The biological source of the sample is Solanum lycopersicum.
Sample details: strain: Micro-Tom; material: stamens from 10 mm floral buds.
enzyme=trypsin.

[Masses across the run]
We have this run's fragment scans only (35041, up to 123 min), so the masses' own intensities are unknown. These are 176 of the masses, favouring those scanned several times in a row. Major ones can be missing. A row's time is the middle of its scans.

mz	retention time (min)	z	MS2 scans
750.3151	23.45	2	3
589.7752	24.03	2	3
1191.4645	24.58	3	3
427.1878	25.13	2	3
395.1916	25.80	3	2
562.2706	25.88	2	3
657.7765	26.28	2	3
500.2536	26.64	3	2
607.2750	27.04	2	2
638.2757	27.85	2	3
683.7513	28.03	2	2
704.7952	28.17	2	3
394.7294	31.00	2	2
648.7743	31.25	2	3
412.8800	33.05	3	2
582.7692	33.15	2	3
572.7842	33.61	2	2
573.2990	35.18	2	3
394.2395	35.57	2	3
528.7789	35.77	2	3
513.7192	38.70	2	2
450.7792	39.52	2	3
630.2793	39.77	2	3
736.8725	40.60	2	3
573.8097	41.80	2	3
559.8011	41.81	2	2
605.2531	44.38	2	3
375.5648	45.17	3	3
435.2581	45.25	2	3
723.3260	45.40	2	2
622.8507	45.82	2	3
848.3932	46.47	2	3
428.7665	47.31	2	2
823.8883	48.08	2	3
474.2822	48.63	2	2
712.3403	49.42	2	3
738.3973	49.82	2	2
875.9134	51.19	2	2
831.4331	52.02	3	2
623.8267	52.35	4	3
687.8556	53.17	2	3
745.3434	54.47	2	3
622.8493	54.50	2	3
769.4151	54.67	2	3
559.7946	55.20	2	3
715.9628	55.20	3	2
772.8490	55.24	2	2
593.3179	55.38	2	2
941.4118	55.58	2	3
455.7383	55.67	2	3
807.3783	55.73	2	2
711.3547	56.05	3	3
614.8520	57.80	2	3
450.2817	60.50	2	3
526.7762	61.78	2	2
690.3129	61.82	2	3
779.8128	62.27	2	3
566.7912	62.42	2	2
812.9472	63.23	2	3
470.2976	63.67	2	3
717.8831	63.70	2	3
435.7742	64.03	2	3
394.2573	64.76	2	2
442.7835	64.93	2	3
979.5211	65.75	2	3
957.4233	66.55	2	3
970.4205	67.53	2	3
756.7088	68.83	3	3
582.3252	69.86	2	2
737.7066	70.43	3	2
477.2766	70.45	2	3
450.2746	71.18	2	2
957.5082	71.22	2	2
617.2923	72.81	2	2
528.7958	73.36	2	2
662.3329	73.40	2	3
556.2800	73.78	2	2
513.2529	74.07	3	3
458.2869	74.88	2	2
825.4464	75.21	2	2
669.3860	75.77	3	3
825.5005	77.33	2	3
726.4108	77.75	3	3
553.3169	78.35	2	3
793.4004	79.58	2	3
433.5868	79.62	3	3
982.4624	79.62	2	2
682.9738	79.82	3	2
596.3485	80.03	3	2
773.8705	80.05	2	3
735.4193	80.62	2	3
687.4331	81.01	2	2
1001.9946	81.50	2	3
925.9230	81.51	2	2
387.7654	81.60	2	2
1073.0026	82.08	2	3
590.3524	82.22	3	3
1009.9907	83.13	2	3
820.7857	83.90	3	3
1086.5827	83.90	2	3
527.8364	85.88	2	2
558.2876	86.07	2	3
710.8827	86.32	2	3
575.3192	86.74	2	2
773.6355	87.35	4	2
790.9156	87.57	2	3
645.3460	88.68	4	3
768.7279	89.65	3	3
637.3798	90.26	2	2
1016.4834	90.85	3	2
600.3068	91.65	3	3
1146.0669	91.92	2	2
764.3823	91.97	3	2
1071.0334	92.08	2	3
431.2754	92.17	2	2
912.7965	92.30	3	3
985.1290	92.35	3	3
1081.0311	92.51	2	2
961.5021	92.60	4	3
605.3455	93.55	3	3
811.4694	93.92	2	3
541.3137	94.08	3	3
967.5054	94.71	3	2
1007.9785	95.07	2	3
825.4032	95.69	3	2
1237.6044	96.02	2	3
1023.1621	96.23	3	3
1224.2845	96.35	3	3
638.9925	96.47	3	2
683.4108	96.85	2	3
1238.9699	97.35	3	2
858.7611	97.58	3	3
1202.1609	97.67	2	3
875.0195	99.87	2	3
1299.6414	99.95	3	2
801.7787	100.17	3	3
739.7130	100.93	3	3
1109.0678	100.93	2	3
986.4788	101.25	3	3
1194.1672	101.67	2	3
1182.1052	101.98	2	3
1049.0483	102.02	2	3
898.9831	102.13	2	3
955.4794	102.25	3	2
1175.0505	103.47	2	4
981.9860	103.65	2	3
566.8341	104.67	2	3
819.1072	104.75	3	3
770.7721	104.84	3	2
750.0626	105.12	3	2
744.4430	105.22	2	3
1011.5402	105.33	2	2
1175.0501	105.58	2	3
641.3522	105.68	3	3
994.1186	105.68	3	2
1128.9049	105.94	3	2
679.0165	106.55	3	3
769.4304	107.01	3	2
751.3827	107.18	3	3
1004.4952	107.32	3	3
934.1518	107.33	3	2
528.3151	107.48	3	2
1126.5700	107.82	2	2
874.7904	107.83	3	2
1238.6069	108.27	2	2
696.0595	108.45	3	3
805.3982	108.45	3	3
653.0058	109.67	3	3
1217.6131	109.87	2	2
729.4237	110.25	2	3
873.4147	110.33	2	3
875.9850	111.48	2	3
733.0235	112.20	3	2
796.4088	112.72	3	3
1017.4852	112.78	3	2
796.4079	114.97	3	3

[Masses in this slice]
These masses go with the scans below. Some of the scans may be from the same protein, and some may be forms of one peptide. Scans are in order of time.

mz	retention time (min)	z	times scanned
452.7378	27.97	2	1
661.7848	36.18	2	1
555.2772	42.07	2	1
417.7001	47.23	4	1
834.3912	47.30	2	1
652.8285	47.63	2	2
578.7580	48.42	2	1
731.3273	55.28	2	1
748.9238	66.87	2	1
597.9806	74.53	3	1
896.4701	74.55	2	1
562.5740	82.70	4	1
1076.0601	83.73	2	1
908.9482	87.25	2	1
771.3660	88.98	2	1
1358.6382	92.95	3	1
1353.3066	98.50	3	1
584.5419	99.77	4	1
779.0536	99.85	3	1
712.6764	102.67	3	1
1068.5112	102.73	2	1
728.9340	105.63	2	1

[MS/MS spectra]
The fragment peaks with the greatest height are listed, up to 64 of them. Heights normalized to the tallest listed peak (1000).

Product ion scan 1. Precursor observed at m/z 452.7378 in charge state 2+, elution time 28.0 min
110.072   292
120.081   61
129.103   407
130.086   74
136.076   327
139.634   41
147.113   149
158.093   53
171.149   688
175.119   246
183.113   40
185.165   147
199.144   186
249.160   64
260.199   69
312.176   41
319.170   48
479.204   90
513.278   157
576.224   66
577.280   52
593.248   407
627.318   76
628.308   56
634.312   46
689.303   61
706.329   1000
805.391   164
Candidate peptides: {"VVLNC[+57.0215]SGR": "99%"}
Source protein: Tryptophan synthase (LOC101256529, A0A3Q7J5P7)
Annotated peaks: 175.119 y(1) | 319.170 y(3) | 479.204 y(4) | 593.248 y(5) | 706.329 y(6) | 805.391 y(7) | 199.144 b(2) | 158.093 y(1)-NH3 | 576.224 y(5)-NH3 | 689.303 y(6)-NH3 | 171.149 a(2)

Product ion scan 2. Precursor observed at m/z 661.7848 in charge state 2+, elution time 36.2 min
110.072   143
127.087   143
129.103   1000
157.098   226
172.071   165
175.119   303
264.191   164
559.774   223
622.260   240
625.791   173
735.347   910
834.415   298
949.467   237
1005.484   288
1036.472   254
Candidate peptides: {"GNDSDVLC[+57.0215]SEAR": "99%"}
Source protein: 1-acyl-sn-glycerol-3-phosphate acyltransferase (LOC101267419, A0A3Q7HZF4)
Annotated peaks: 175.119 y(1) | 622.260 y(5) | 735.347 y(6) | 834.415 y(7) | 1036.472 y(9) | 172.071 b(2)

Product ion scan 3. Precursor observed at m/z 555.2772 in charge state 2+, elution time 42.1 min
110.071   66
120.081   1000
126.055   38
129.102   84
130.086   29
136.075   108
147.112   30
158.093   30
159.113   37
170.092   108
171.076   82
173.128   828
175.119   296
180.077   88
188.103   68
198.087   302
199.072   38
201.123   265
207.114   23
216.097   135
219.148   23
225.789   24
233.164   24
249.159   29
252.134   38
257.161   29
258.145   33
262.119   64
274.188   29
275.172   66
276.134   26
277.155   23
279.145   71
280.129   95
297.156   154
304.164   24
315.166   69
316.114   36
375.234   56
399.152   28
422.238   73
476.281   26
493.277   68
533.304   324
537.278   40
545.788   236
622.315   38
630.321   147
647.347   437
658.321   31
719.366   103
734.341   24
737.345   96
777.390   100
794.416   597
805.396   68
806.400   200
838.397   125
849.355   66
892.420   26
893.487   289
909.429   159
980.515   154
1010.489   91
Candidate peptides: {"SLATDEAFQK": "99%"}
Source protein: Tryptophan synthase (LOC101256529, A0A3Q7J5P7)
Annotated peaks: 147.112 y(1) | 275.172 y(2) | 422.238 y(3) | 493.277 y(4) | 622.315 y(5) | 737.345 y(6) | 838.397 y(7) | 909.429 y(8) | 201.123 b(2) | 129.102 y(1)-H2O | 130.086 y(1)-NH3 | 257.161 y(2)-H2O | 258.145 y(2)-NH3 | 173.128 a(2) | 316.114 int DEA | 120.081 imm(F)

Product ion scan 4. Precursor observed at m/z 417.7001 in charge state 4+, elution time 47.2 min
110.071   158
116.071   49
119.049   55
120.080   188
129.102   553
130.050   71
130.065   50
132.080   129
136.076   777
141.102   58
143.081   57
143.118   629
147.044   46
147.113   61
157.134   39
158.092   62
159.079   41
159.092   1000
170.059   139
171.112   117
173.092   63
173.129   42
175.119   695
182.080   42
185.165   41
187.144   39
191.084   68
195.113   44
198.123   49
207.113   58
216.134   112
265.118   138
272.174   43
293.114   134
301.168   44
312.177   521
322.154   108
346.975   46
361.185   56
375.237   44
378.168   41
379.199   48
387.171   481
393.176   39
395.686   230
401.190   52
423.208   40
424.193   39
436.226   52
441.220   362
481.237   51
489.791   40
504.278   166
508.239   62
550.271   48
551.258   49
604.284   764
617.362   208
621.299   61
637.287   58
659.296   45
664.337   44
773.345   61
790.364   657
Candidate peptides: {"SKYEEAGIWYEHR": "98%"}
Source protein: Isocitrate dehydrogenase [NADP] (LOC101268602, A0A3Q7E8I1)
Annotated peaks: 175.119 y(1) | 312.177 y(2) | 441.220 y(3) | 604.284 y(4) | 790.364 y(5) | 395.686 y(5)(2+) | 216.134 b(2) | 379.199 b(3) | 508.239 b(4) | 637.287 b(5) | 158.092 y(1)-NH3 | 423.208 y(3)-H2O | 424.193 y(3)-NH3 | 773.345 y(5)-NH3 | 387.171 y(5)-NH3(2+) | 198.123 b(2)-H2O | 361.185 b(3)-H2O | 143.118 int GI-CO | 171.112 int GI | 265.118 int YE-CO | 293.114 int YE | 110.071 imm(H) | 136.076 imm(Y) | 159.092 imm(W)

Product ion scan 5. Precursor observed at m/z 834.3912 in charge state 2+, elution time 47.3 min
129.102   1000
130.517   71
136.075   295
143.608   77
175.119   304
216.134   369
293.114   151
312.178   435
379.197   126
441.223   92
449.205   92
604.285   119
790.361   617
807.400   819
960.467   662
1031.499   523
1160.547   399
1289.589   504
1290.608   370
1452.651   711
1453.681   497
The same neutral mass as scan 4, at another charge and at about the same time. The peaks in common include scan 4's b(2), b(3), y(1), y(2), y(3), y(4) and y(5).
Candidate peptides: {"SKYEEAGIWYEHR": "99%"}
Source protein: Isocitrate dehydrogenase [NADP] (LOC101268602, A0A3Q7E8I1)
Annotated peaks: 175.119 y(1) | 312.178 y(2) | 441.223 y(3) | 604.285 y(4) | 790.361 y(5) | 960.467 y(7) | 1031.499 y(8) | 1160.547 y(9) | 1289.589 y(10) | 1452.651 y(11) | 216.134 b(2) | 379.197 b(3) | 293.114 int YE | 136.075 imm(Y)

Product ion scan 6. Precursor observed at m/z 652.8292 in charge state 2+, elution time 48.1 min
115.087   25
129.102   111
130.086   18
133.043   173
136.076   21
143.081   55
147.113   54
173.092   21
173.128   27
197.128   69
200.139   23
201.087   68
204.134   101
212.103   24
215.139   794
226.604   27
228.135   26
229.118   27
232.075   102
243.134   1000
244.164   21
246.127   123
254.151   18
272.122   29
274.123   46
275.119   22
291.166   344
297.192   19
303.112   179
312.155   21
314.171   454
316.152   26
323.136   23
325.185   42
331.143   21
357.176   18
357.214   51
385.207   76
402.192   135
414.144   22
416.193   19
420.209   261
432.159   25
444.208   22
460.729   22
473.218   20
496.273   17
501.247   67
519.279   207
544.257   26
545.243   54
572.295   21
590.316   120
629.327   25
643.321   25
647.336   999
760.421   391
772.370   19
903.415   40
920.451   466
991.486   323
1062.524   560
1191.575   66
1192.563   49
Candidate peptides: {"LEAAC[+57.0215]IGAVESGK": "99%"}
Source protein: Isocitrate dehydrogenase [NADP] (LOC101268602, A0A3Q7E8I1)
Annotated peaks: 147.113 y(1) | 204.134 y(2) | 291.166 y(3) | 420.209 y(4) | 519.279 y(5) | 590.316 y(6) | 647.336 y(7) | 760.421 y(8) | 920.451 y(9) | 460.729 y(9)(2+) | 991.486 y(10) | 1062.524 y(11) | 1191.575 y(12) | 243.134 b(2) | 314.171 b(3) | 385.207 b(4) | 545.243 b(5) | 129.102 y(1)-H2O | 130.086 y(1)-NH3 | 629.327 y(7)-H2O | 215.139 a(2) | 357.214 a(4) | 115.087 int AA-CO | 143.081 int AA | 173.092 int EA-CO | 201.087 int EA | 228.135 int GAV | 229.118 int VE | 232.075 int AC[+57.0215] | 246.127 int C[+57.0215]I-CO | 272.122 int EAA | 274.123 int C[+57.0215]I | 303.112 int AAC[+57.0215] | 316.152 int VES | 331.143 int C[+57.0215]IG | 357.176 int GAVE | 416.193 int AAC[+57.0215]I | 133.043 imm(C(cam))

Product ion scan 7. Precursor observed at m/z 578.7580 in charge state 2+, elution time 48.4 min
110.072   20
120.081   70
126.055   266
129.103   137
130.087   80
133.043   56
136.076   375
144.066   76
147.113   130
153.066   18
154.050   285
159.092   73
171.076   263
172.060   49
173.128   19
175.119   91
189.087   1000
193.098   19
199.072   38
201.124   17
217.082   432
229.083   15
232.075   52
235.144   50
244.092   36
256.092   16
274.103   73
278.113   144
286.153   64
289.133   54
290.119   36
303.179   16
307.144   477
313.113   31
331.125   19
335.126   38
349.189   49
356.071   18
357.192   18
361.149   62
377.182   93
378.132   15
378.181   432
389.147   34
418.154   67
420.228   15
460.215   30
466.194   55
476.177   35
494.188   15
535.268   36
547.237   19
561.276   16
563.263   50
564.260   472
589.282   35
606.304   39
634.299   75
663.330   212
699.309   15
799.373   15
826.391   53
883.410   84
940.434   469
Candidate peptides: {"SEGGYVWAC[+57.0215]K": "99%"}
Source protein: Isocitrate dehydrogenase [NADP] (LOC101268602, A0A3Q7E8I1)
Annotated peaks: 147.113 y(1) | 307.144 y(2) | 378.181 y(3) | 564.260 y(4) | 663.330 y(5) | 826.391 y(6) | 883.410 y(7) | 940.434 y(8) | 217.082 b(2) | 274.103 b(3) | 331.125 b(4) | 494.188 b(5) | 129.103 y(1)-H2O | 130.087 y(1)-NH3 | 289.133 y(2)-H2O | 290.119 y(2)-NH3 | 547.237 y(4)-NH3 | 199.072 b(2)-H2O | 256.092 b(3)-H2O | 313.113 b(4)-H2O | 476.177 b(5)-H2O | 189.087 a(2) | 466.194 a(5) | 232.075 int AC[+57.0215] | 244.092 int EGG | 278.113 int GGY | 286.153 int VW | 357.192 int VWA | 377.182 int GGYV | 418.154 int WAC[+57.0215] | 133.043 imm(C(cam)) | 136.076 imm(Y) | 159.092 imm(W)

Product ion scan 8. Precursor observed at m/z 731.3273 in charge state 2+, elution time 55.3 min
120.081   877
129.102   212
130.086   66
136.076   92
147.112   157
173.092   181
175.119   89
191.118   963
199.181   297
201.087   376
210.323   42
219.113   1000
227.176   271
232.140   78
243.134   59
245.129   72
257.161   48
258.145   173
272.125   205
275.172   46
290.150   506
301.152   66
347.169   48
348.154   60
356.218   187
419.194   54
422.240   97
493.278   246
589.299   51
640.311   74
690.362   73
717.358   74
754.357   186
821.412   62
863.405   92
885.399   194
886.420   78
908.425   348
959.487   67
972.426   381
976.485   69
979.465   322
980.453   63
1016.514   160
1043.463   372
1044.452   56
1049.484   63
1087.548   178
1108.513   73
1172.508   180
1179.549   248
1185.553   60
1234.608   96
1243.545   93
Candidate peptides: {"AFAEASMNM[+15.9949]AFQK": "99%"}
Source protein: Isocitrate dehydrogenase [NADP] (LOC101268602, A0A3Q7E8I1)
Annotated peaks: 147.112 y(1) | 275.172 y(2) | 422.240 y(3) | 493.278 y(4) | 640.311 y(5) | 754.357 y(6) | 885.399 y(7) | 972.426 y(8) | 1043.463 y(9) | 1172.508 y(10) | 1243.545 y(11) | 219.113 b(2) | 290.150 b(3) | 419.194 b(4) | 129.102 y(1)-H2O | 130.086 y(1)-NH3 | 257.161 y(2)-H2O | 258.145 y(2)-NH3 | 690.362 y(6)-CH4SO | 908.425 y(8)-CH4SO | 979.465 y(9)-CH4SO | 1108.513 y(10)-CH4SO | 1179.549 y(11)-CH4SO | 191.118 a(2) | 173.092 int AE-CO | 201.087 int AE | 272.125 int AEA | 347.169 int AFQ | 348.154 int FAE | 120.081 imm(F)

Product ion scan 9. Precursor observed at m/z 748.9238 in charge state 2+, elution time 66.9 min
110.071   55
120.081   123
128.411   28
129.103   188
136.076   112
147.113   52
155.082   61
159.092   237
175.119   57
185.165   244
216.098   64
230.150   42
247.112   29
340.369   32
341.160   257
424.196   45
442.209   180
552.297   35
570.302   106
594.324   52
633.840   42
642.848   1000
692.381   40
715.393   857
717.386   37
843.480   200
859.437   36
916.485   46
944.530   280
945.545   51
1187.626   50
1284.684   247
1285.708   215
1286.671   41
Candidate peptides: {"LVPGWTKPIC[+57.0215]IGR": "99%"}
Source protein: Isocitrate dehydrogenase [NADP] (LOC101268602, A0A3Q7E8I1)
Annotated peaks: 175.119 y(1) | 715.393 y(6) | 843.480 y(7) | 944.530 y(8) | 1187.626 y(10) | 594.324 y(10)(2+) | 1284.684 y(11) | 642.848 y(11)(2+) | 692.381 y(12)(2+) | 633.840 y(11)-H2O(2+) | 185.165 a(2) | 155.082 int PG | 230.150 int TK | 341.160 int PGW | 442.209 int PGWT | 570.302 int PGWTK | 159.092 imm(W)

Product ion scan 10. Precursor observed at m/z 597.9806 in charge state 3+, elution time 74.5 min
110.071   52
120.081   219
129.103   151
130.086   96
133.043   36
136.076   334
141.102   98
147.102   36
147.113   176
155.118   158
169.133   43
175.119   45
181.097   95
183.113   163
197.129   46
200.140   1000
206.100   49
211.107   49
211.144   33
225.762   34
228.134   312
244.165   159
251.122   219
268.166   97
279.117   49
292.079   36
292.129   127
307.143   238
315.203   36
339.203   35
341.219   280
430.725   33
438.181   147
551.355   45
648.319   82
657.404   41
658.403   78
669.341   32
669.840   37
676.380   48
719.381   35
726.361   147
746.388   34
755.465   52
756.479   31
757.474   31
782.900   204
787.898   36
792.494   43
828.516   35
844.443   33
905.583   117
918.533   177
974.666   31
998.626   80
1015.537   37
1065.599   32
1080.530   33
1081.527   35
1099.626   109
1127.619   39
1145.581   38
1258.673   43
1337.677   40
Candidate peptides: {"NILNGTVFREPIMC[+57.0215]K": "99%"}
Source protein: Isocitrate dehydrogenase [NADP] (LOC101268602, A0A3Q7E8I1)
Annotated peaks: 147.113 y(1) | 307.143 y(2) | 438.181 y(3) | 648.319 y(5) | 1080.530 y(8) | 1337.677 y(11) | 669.341 y(11)(2+) | 726.361 y(12)(2+) | 782.900 y(13)(2+) | 228.134 b(2) | 341.219 b(3) | 129.103 y(1)-H2O | 130.086 y(1)-NH3 | 211.107 b(2)-NH3 | 200.140 a(2) | 211.144 int PI | 292.079 int MC[+57.0215] | 120.081 imm(F) | 133.043 imm(C(cam)) | 669.840 y(11)(2+) 13C | 1081.527 y(8) 13C

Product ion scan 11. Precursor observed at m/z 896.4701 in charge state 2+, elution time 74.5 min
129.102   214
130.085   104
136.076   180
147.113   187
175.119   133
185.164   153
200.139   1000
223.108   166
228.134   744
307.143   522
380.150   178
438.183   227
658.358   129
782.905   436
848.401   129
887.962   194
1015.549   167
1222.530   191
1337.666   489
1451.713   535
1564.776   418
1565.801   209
The same neutral mass as scan 10, at another charge and at about the same time. The peaks in common include scan 10's b(2), y(1), y(2), y(3), y(11) and y(13)(2+).
Candidate peptides: {"NILNGTVFREPIMC[+57.0215]K": "99%"}
Source protein: Isocitrate dehydrogenase [NADP] (LOC101268602, A0A3Q7E8I1)
Annotated peaks: 147.113 y(1) | 307.143 y(2) | 438.183 y(3) | 1337.666 y(11) | 1451.713 y(12) | 782.905 y(13)(2+) | 228.134 b(2) | 129.102 y(1)-H2O | 130.085 y(1)-NH3 | 200.139 a(2) | 887.962 p-NH3(2+)

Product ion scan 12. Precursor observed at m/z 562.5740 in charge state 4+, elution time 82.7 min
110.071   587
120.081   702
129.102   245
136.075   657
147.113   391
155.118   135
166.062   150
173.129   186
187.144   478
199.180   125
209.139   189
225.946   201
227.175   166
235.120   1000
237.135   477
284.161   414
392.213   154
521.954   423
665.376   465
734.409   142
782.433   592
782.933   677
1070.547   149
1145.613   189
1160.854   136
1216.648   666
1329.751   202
Candidate peptides: {"LSTLLGVPHIATGDLVRDELK": "90%"}
Source protein: ATP:AMP phosphotransferase (A0A3Q7HW69)
Annotated peaks: 147.113 y(1) | 1145.613 y(10) | 1216.648 y(11) | 1329.751 y(12) | 665.376 y(12)(2+) | 782.433 y(14)(2+) | 521.954 y(14)(3+) | 129.102 y(1)-H2O | 284.161 b(3)-H2O | 173.129 a(2) | 199.180 int LL-CO | 227.175 int LL | 235.120 int PH | 110.071 imm(H) | 782.933 y(14)(2+) 13C

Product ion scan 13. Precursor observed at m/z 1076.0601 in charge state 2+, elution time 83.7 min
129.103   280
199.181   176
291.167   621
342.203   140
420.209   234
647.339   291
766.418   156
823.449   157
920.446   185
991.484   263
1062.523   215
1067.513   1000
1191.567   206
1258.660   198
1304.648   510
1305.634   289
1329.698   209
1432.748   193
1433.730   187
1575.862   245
Relative to scan 6, this peptide measures about 846.46 Da heavier. Recurring here: that scan's y(3), y(4), y(7), y(9), y(10), y(11) and y(12).
Candidate peptides: {"LLDFTEKLEAAC[+57.0215]IGAVESGK": "90%"}
Source protein: Isocitrate dehydrogenase [NADP] (LOC101268602, A0A3Q7E8I1)
Annotated peaks: 291.167 y(3) | 420.209 y(4) | 647.339 y(7) | 920.446 y(9) | 991.484 y(10) | 1062.523 y(11) | 1191.567 y(12) | 1304.648 y(13) | 1432.748 y(14) | 342.203 b(3) | 129.103 y(1)-H2O | 199.181 a(2)

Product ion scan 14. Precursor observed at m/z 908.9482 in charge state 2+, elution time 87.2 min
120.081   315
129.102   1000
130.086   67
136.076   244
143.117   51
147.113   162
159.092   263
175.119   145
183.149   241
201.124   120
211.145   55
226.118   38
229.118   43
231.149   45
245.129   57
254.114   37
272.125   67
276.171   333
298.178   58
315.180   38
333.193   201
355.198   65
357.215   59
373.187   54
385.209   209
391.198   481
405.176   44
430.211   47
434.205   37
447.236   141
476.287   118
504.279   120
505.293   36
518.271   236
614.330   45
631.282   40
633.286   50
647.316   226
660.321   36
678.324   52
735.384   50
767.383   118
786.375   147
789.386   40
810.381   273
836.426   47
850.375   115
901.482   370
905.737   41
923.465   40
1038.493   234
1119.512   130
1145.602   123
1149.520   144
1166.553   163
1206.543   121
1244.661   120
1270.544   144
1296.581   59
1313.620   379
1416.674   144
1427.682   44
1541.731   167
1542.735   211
Candidate peptides: {"FKDIFQEVYEANWK": "99%"}
Source protein: Isocitrate dehydrogenase [NADP] (LOC101268602, A0A3Q7E8I1)
Annotated peaks: 147.113 y(1) | 333.193 y(2) | 447.236 y(3) | 518.271 y(4) | 647.316 y(5) | 810.381 y(6) | 1038.493 y(8) | 1166.553 y(9) | 1313.620 y(10) | 1541.731 y(12) | 276.171 b(2) | 391.198 b(3) | 504.279 b(4) | 129.102 y(1)-H2O | 130.086 y(1)-NH3 | 315.180 y(2)-H2O | 430.211 y(3)-NH3 | 1149.520 y(9)-NH3 | 1296.581 y(10)-NH3 | 373.187 b(3)-H2O | 476.287 a(4) | 201.124 int DI-CO | 229.118 int DI | 357.215 int KDI | 405.176 int FQE | 120.081 imm(F) | 136.076 imm(Y) | 159.092 imm(W) | 1542.735 y(12) 13C

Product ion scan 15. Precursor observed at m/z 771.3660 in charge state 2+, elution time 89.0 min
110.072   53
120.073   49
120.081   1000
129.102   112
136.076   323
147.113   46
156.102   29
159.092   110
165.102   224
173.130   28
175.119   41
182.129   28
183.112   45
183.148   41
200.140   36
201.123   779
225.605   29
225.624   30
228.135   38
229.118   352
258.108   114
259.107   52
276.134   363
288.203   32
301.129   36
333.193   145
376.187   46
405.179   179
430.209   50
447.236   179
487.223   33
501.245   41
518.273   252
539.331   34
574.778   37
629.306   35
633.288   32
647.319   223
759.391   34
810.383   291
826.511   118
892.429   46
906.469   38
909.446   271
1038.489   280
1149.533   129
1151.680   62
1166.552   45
Compared with scan 14, the neutral mass is about 275.16 Da lighter. The peaks in common include that scan's y(1), y(2), y(3), y(4), y(5), y(6), y(8) and y(9). Shifted by that mass: scan 14's b(4) to 229.118 (b(2) here).
Candidate peptides: {"DIFQEVYEANWK": "99%"}
Source protein: Isocitrate dehydrogenase [NADP] (LOC101268602, A0A3Q7E8I1)
Annotated peaks: 147.113 y(1) | 333.193 y(2) | 447.236 y(3) | 518.273 y(4) | 647.319 y(5) | 810.383 y(6) | 909.446 y(7) | 1038.489 y(8) | 1166.552 y(9) | 229.118 b(2) | 376.187 b(3) | 633.288 b(5) | 129.102 y(1)-H2O | 430.209 y(3)-NH3 | 501.245 y(4)-NH3 | 629.306 y(5)-H2O | 1149.533 y(9)-NH3 | 574.778 y(9)-H2O(2+) | 487.223 b(4)-NH3 | 201.123 a(2) | 258.108 int QE | 276.134 int FQ | 301.129 int NW | 405.179 int FQE | 120.081 imm(F) | 136.076 imm(Y) | 159.092 imm(W)

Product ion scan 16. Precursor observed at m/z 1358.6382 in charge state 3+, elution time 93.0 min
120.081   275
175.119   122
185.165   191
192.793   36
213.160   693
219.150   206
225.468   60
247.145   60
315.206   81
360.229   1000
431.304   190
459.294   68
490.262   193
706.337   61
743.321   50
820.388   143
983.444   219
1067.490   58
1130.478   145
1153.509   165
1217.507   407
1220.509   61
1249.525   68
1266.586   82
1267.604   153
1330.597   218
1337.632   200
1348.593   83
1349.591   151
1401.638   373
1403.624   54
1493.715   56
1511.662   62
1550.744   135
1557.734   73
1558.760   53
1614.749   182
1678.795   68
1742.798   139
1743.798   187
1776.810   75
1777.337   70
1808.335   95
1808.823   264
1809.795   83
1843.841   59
Candidate peptides: {"LVFVPEGSDEKTEFEVYNFTGAGGVALSM[+15.9949]YNTDESVR": "90%"}
Source protein: Isocitrate dehydrogenase [NADP] (LOC101268602, A0A3Q7E8I1)
Annotated peaks: 175.119 y(1) | 490.262 y(4) | 706.337 y(6) | 820.388 y(7) | 983.444 y(8) | 1130.478 y(9) | 1217.507 y(10) | 1330.597 y(11) | 1401.638 y(12) | 1557.734 y(14) | 1614.749 y(15) | 1742.798 y(17) | 1843.841 y(18) | 1808.335 y(33)(2+) | 213.160 b(2) | 360.229 b(3) | 459.294 b(4) | 1153.509 y(10)-CH4SO | 1337.632 y(12)-CH4SO | 1493.715 y(14)-CH4SO | 1550.744 y(15)-CH4SO | 1678.795 y(17)-CH4SO | 185.165 a(2) | 431.304 a(4) | 219.150 int VF-CO | 247.145 int VF | 120.081 imm(F) | 1743.798 y(17) 13C | 1808.823 y(33)(2+) 13C

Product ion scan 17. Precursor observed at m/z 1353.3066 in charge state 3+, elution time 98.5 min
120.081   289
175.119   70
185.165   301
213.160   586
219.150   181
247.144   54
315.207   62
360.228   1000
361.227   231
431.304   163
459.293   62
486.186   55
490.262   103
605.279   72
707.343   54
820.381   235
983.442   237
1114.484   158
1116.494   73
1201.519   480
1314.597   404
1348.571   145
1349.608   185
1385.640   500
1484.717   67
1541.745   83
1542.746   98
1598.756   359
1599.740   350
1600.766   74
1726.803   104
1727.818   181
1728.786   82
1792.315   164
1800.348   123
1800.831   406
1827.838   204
Relative to scan 16, the neutral mass is about 15.99 Da lighter. The peaks in common include that scan's b(2), b(3), b(4), y(1), y(4), y(7) and y(8). Moved by the same mass: that scan's y(9) to 1114.484, y(10) to 1201.519, y(11) to 1314.597, y(12) to 1385.640, y(14) to 1541.745.
Candidate peptides: {"LVFVPEGSDEKTEFEVYNFTGAGGVALSMYNTDESVR": "99%"}
Source protein: Isocitrate dehydrogenase [NADP] (LOC101268602, A0A3Q7E8I1)
Annotated peaks: 175.119 y(1) | 490.262 y(4) | 820.381 y(7) | 983.442 y(8) | 1114.484 y(9) | 1201.519 y(10) | 1314.597 y(11) | 1385.640 y(12) | 1484.717 y(13) | 1541.745 y(14) | 1598.756 y(15) | 1726.803 y(17) | 1827.838 y(18) | 213.160 b(2) | 360.228 b(3) | 459.293 b(4) | 707.343 b(13)-H2O(2+) | 185.165 a(2) | 431.304 a(4) | 219.150 int VF-CO | 247.144 int VF | 486.186 int PEGSD | 120.081 imm(F) | 1542.746 y(14) 13C | 1727.818 y(17) 13C

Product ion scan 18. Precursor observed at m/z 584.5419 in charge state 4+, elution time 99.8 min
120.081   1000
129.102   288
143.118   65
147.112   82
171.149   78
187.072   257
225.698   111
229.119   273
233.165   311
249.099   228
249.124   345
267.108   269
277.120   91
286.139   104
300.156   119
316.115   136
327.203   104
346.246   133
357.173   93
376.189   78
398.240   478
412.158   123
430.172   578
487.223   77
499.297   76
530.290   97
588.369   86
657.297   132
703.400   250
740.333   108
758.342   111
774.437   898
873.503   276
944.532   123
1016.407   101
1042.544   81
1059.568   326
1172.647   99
Candidate peptides: {"EHYLNTEEFIDAVADELKAK": "99%"}
Source protein: Isocitrate dehydrogenase [NADP] (LOC101268602, A0A3Q7E8I1)
Annotated peaks: 147.112 y(1) | 346.246 y(3) | 588.369 y(5) | 703.400 y(6) | 774.437 y(7) | 873.503 y(8) | 944.532 y(9) | 1059.568 y(10) | 530.290 y(10)(2+) | 1172.647 y(11) | 267.108 b(2) | 430.172 b(3) | 657.297 b(5) | 758.342 b(6) | 129.102 y(1)-H2O | 1042.544 y(10)-NH3 | 249.099 b(2)-H2O | 412.158 b(3)-H2O | 740.333 b(6)-H2O | 187.072 int DA | 229.119 int ID | 249.124 int EF-CO | 277.120 int EF | 286.139 int DAV | 300.156 int IDA | 316.115 int ADE | 376.189 int FID | 120.081 imm(F)

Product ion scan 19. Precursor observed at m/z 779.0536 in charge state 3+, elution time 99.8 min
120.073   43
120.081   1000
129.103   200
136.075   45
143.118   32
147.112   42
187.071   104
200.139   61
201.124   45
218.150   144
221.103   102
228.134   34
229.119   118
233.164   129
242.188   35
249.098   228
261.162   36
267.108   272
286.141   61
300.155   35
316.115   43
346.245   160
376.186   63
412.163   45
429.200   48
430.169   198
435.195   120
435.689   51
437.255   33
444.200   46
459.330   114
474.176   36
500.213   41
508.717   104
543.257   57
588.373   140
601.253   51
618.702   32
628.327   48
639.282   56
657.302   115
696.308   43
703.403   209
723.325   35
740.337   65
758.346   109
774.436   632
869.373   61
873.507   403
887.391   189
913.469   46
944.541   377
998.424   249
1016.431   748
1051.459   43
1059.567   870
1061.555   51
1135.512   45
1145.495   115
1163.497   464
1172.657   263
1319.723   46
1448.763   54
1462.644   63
Same neutral mass as scan 18, at another charge and at about the same time. The peaks in common include scan 18's y(3), y(5), y(6), y(7), y(8), y(9), y(10) and y(11).
Candidate peptides: {"EHYLNTEEFIDAVADELKAK": "99%"}
Source protein: Isocitrate dehydrogenase [NADP] (LOC101268602, A0A3Q7E8I1)
Annotated peaks: 147.112 y(1) | 218.150 y(2) | 346.245 y(3) | 459.330 y(4) | 588.373 y(5) | 703.403 y(6) | 774.436 y(7) | 873.507 y(8) | 437.255 y(8)(2+) | 944.541 y(9) | 1059.567 y(10) | 1172.657 y(11) | 1319.723 y(12) | 1448.763 y(13) | 267.108 b(2) | 430.169 b(3) | 543.257 b(4) | 657.302 b(5) | 758.346 b(6) | 887.391 b(7) | 444.200 b(7)(2+) | 1016.431 b(8) | 508.717 b(8)(2+) | 1163.497 b(9) | 696.308 b(11)(2+) | 1462.644 b(12) | 129.103 y(1)-H2O | 200.139 y(2)-H2O | 201.124 y(2)-NH3 | 249.098 b(2)-H2O | 412.163 b(3)-H2O | 639.282 b(5)-H2O | 740.337 b(6)-H2O | 869.373 b(7)-H2O | 435.195 b(7)-H2O(2+) | 435.689 b(7)-NH3(2+) | 998.424 b(8)-H2O | 1145.495 b(9)-H2O | 1135.512 a(9) | 187.071 int DA | 228.134 int LN | 229.119 int ID | 233.164 int FI-CO | 242.188 int LK | 261.162 int FI | 286.141 int DAV | 300.155 int IDA | 316.115 int ADE | 376.186 int FID | 429.200 int ADEL | 120.081 imm(F) | 136.075 imm(Y)

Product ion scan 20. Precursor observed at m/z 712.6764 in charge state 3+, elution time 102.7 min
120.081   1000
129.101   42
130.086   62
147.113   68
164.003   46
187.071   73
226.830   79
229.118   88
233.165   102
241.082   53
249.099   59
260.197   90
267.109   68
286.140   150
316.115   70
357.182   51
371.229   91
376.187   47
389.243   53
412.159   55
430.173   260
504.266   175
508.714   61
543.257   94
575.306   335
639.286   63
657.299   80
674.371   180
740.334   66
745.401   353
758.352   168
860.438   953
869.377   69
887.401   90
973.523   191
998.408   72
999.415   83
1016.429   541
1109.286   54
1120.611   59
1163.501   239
Compared with scan 18, this peptide measures about 199.13 Da lighter. The peaks in common include scan 18's b(2), b(3), b(5), b(6) and y(1). Shifted by that mass: that scan's y(5) to 389.243 (y(3) here), y(6) to 504.266 (y(4) here), y(7) to 575.306 (y(5) here), y(8) to 674.371 (y(6) here), y(9) to 745.401 (y(7) here).
Candidate peptides: {"EHYLNTEEFIDAVADELK": "99%"}
Source protein: Isocitrate dehydrogenase [NADP] (LOC101268602, A0A3Q7E8I1)
Annotated peaks: 147.113 y(1) | 260.197 y(2) | 389.243 y(3) | 504.266 y(4) | 575.306 y(5) | 674.371 y(6) | 745.401 y(7) | 860.438 y(8) | 973.523 y(9) | 267.109 b(2) | 430.173 b(3) | 543.257 b(4) | 657.299 b(5) | 758.352 b(6) | 887.401 b(7) | 1016.429 b(8) | 508.714 b(8)(2+) | 1163.501 b(9) | 129.101 y(1)-H2O | 130.086 y(1)-NH3 | 371.229 y(3)-H2O | 249.099 b(2)-H2O | 412.159 b(3)-H2O | 639.286 b(5)-H2O | 740.334 b(6)-H2O | 869.377 b(7)-H2O | 999.415 b(8)-NH3 | 187.071 int DA | 229.118 int ID | 286.140 int DAV | 316.115 int ADE | 376.187 int FID | 120.081 imm(F)

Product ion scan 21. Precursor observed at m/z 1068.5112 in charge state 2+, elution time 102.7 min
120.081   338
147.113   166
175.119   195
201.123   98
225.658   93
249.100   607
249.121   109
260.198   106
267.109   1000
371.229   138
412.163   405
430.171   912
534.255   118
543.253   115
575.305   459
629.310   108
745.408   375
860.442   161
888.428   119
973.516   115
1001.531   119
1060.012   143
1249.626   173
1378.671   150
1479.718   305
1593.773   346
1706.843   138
Same neutral mass as scan 20, in a different charge state and at about the same time. Recurring here: that scan's b(3), b(4), y(1), y(2), y(5), y(7), y(8) and y(9).
Candidate peptides: {"EHYLNTEEFIDAVADELK": "99%"}
Source protein: Isocitrate dehydrogenase [NADP] (LOC101268602, A0A3Q7E8I1)
Annotated peaks: 147.113 y(1) | 260.198 y(2) | 575.305 y(5) | 745.408 y(7) | 860.442 y(8) | 973.516 y(9) | 1249.626 y(11) | 1378.671 y(12) | 1479.718 y(13) | 1593.773 y(14) | 1706.843 y(15) | 267.109 b(2) | 430.171 b(3) | 543.253 b(4) | 371.229 y(3)-H2O | 249.100 b(2)-H2O | 412.163 b(3)-H2O | 120.081 imm(F)

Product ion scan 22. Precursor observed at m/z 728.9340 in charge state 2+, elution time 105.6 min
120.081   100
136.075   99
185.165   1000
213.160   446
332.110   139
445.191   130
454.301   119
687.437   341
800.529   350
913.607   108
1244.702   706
Candidate peptides: {"LVSDEIILNLLSK": "90%"}
Source protein: ATP:AMP phosphotransferase (A0A3Q7HW69)
Annotated peaks: 687.437 y(6) | 800.529 y(7) | 913.607 y(8) | 1244.702 y(11) | 213.160 b(2) | 185.165 a(2) | 332.110 int SDE | 445.191 int SDEI | 454.301 int IILN

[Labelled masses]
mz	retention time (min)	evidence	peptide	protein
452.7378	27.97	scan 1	VVLNC[+57.0215]SGR	Tryptophan synthase (A0A3Q7J5P7)
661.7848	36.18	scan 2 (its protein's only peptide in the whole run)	GNDSDVLC[+57.0215]SEAR	1-acyl-sn-glycerol-3-phosphate acyltransferase (A0A3Q7HZF4) (rests on one peptide)
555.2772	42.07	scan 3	SLATDEAFQK	Tryptophan synthase (A0A3Q7J5P7)
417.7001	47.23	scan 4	SKYEEAGIWYEHR	Isocitrate dehydrogenase [NADP] (A0A3Q7E8I1)
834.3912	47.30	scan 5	SKYEEAGIWYEHR	Isocitrate dehydrogenase [NADP] (A0A3Q7E8I1)
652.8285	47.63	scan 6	LEAAC[+57.0215]IGAVESGK	Isocitrate dehydrogenase [NADP] (A0A3Q7E8I1)
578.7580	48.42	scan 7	SEGGYVWAC[+57.0215]K	Isocitrate dehydrogenase [NADP] (A0A3Q7E8I1)
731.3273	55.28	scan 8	AFAEASMNM[+15.9949]AFQK	Isocitrate dehydrogenase [NADP] (A0A3Q7E8I1)
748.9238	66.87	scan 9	LVPGWTKPIC[+57.0215]IGR	Isocitrate dehydrogenase [NADP] (A0A3Q7E8I1)
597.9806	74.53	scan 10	NILNGTVFREPIMC[+57.0215]K	Isocitrate dehydrogenase [NADP] (A0A3Q7E8I1)
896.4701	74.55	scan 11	NILNGTVFREPIMC[+57.0215]K	Isocitrate dehydrogenase [NADP] (A0A3Q7E8I1)
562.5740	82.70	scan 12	LSTLLGVPHIATGDLVRDELK	ATP:AMP phosphotransferase (A0A3Q7HW69)
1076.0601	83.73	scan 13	LLDFTEKLEAAC[+57.0215]IGAVESGK	Isocitrate dehydrogenase [NADP] (A0A3Q7E8I1)
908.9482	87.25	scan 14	FKDIFQEVYEANWK	Isocitrate dehydrogenase [NADP] (A0A3Q7E8I1)
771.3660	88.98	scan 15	DIFQEVYEANWK	Isocitrate dehydrogenase [NADP] (A0A3Q7E8I1)
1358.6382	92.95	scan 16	LVFVPEGSDEKTEFEVYNFTGAGGVALSM[+15.9949]YNTDESVR	Isocitrate dehydrogenase [NADP] (A0A3Q7E8I1)
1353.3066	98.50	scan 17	LVFVPEGSDEKTEFEVYNFTGAGGVALSMYNTDESVR	Isocitrate dehydrogenase [NADP] (A0A3Q7E8I1)
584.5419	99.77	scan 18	EHYLNTEEFIDAVADELKAK	Isocitrate dehydrogenase [NADP] (A0A3Q7E8I1)
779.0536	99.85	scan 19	EHYLNTEEFIDAVADELKAK	Isocitrate dehydrogenase [NADP] (A0A3Q7E8I1)
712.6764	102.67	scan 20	EHYLNTEEFIDAVADELK	Isocitrate dehydrogenase [NADP] (A0A3Q7E8I1)
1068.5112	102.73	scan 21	EHYLNTEEFIDAVADELK	Isocitrate dehydrogenase [NADP] (A0A3Q7E8I1)
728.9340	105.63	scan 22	LVSDEIILNLLSK	ATP:AMP phosphotransferase (A0A3Q7HW69)

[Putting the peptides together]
- Scans 1 and 3: 2 peptides of Tryptophan synthase (LOC101256529, A0A3Q7J5P7). These scans cover residues 104-113 and 447-454 of its 468 residues.
- Scans 4, 5, 6, 7, 8, 9, 10, 11, 13, 14, 15, 16, 17, 18, 19, 20 and 21: 12 peptides of Isocitrate dehydrogenase [NADP] (LOC101268602, A0A3Q7E8I1). These scans cover residues 103-117, 122-134, 156-205, 225-251, 263-272, 354-373 and 390-409 of its 415 residues.
- Scans 12 and 22: 2 peptides of ATP:AMP phosphotransferase (A0A3Q7HW69). These scans cover residues 34-54 and 72-84 of its 707 residues.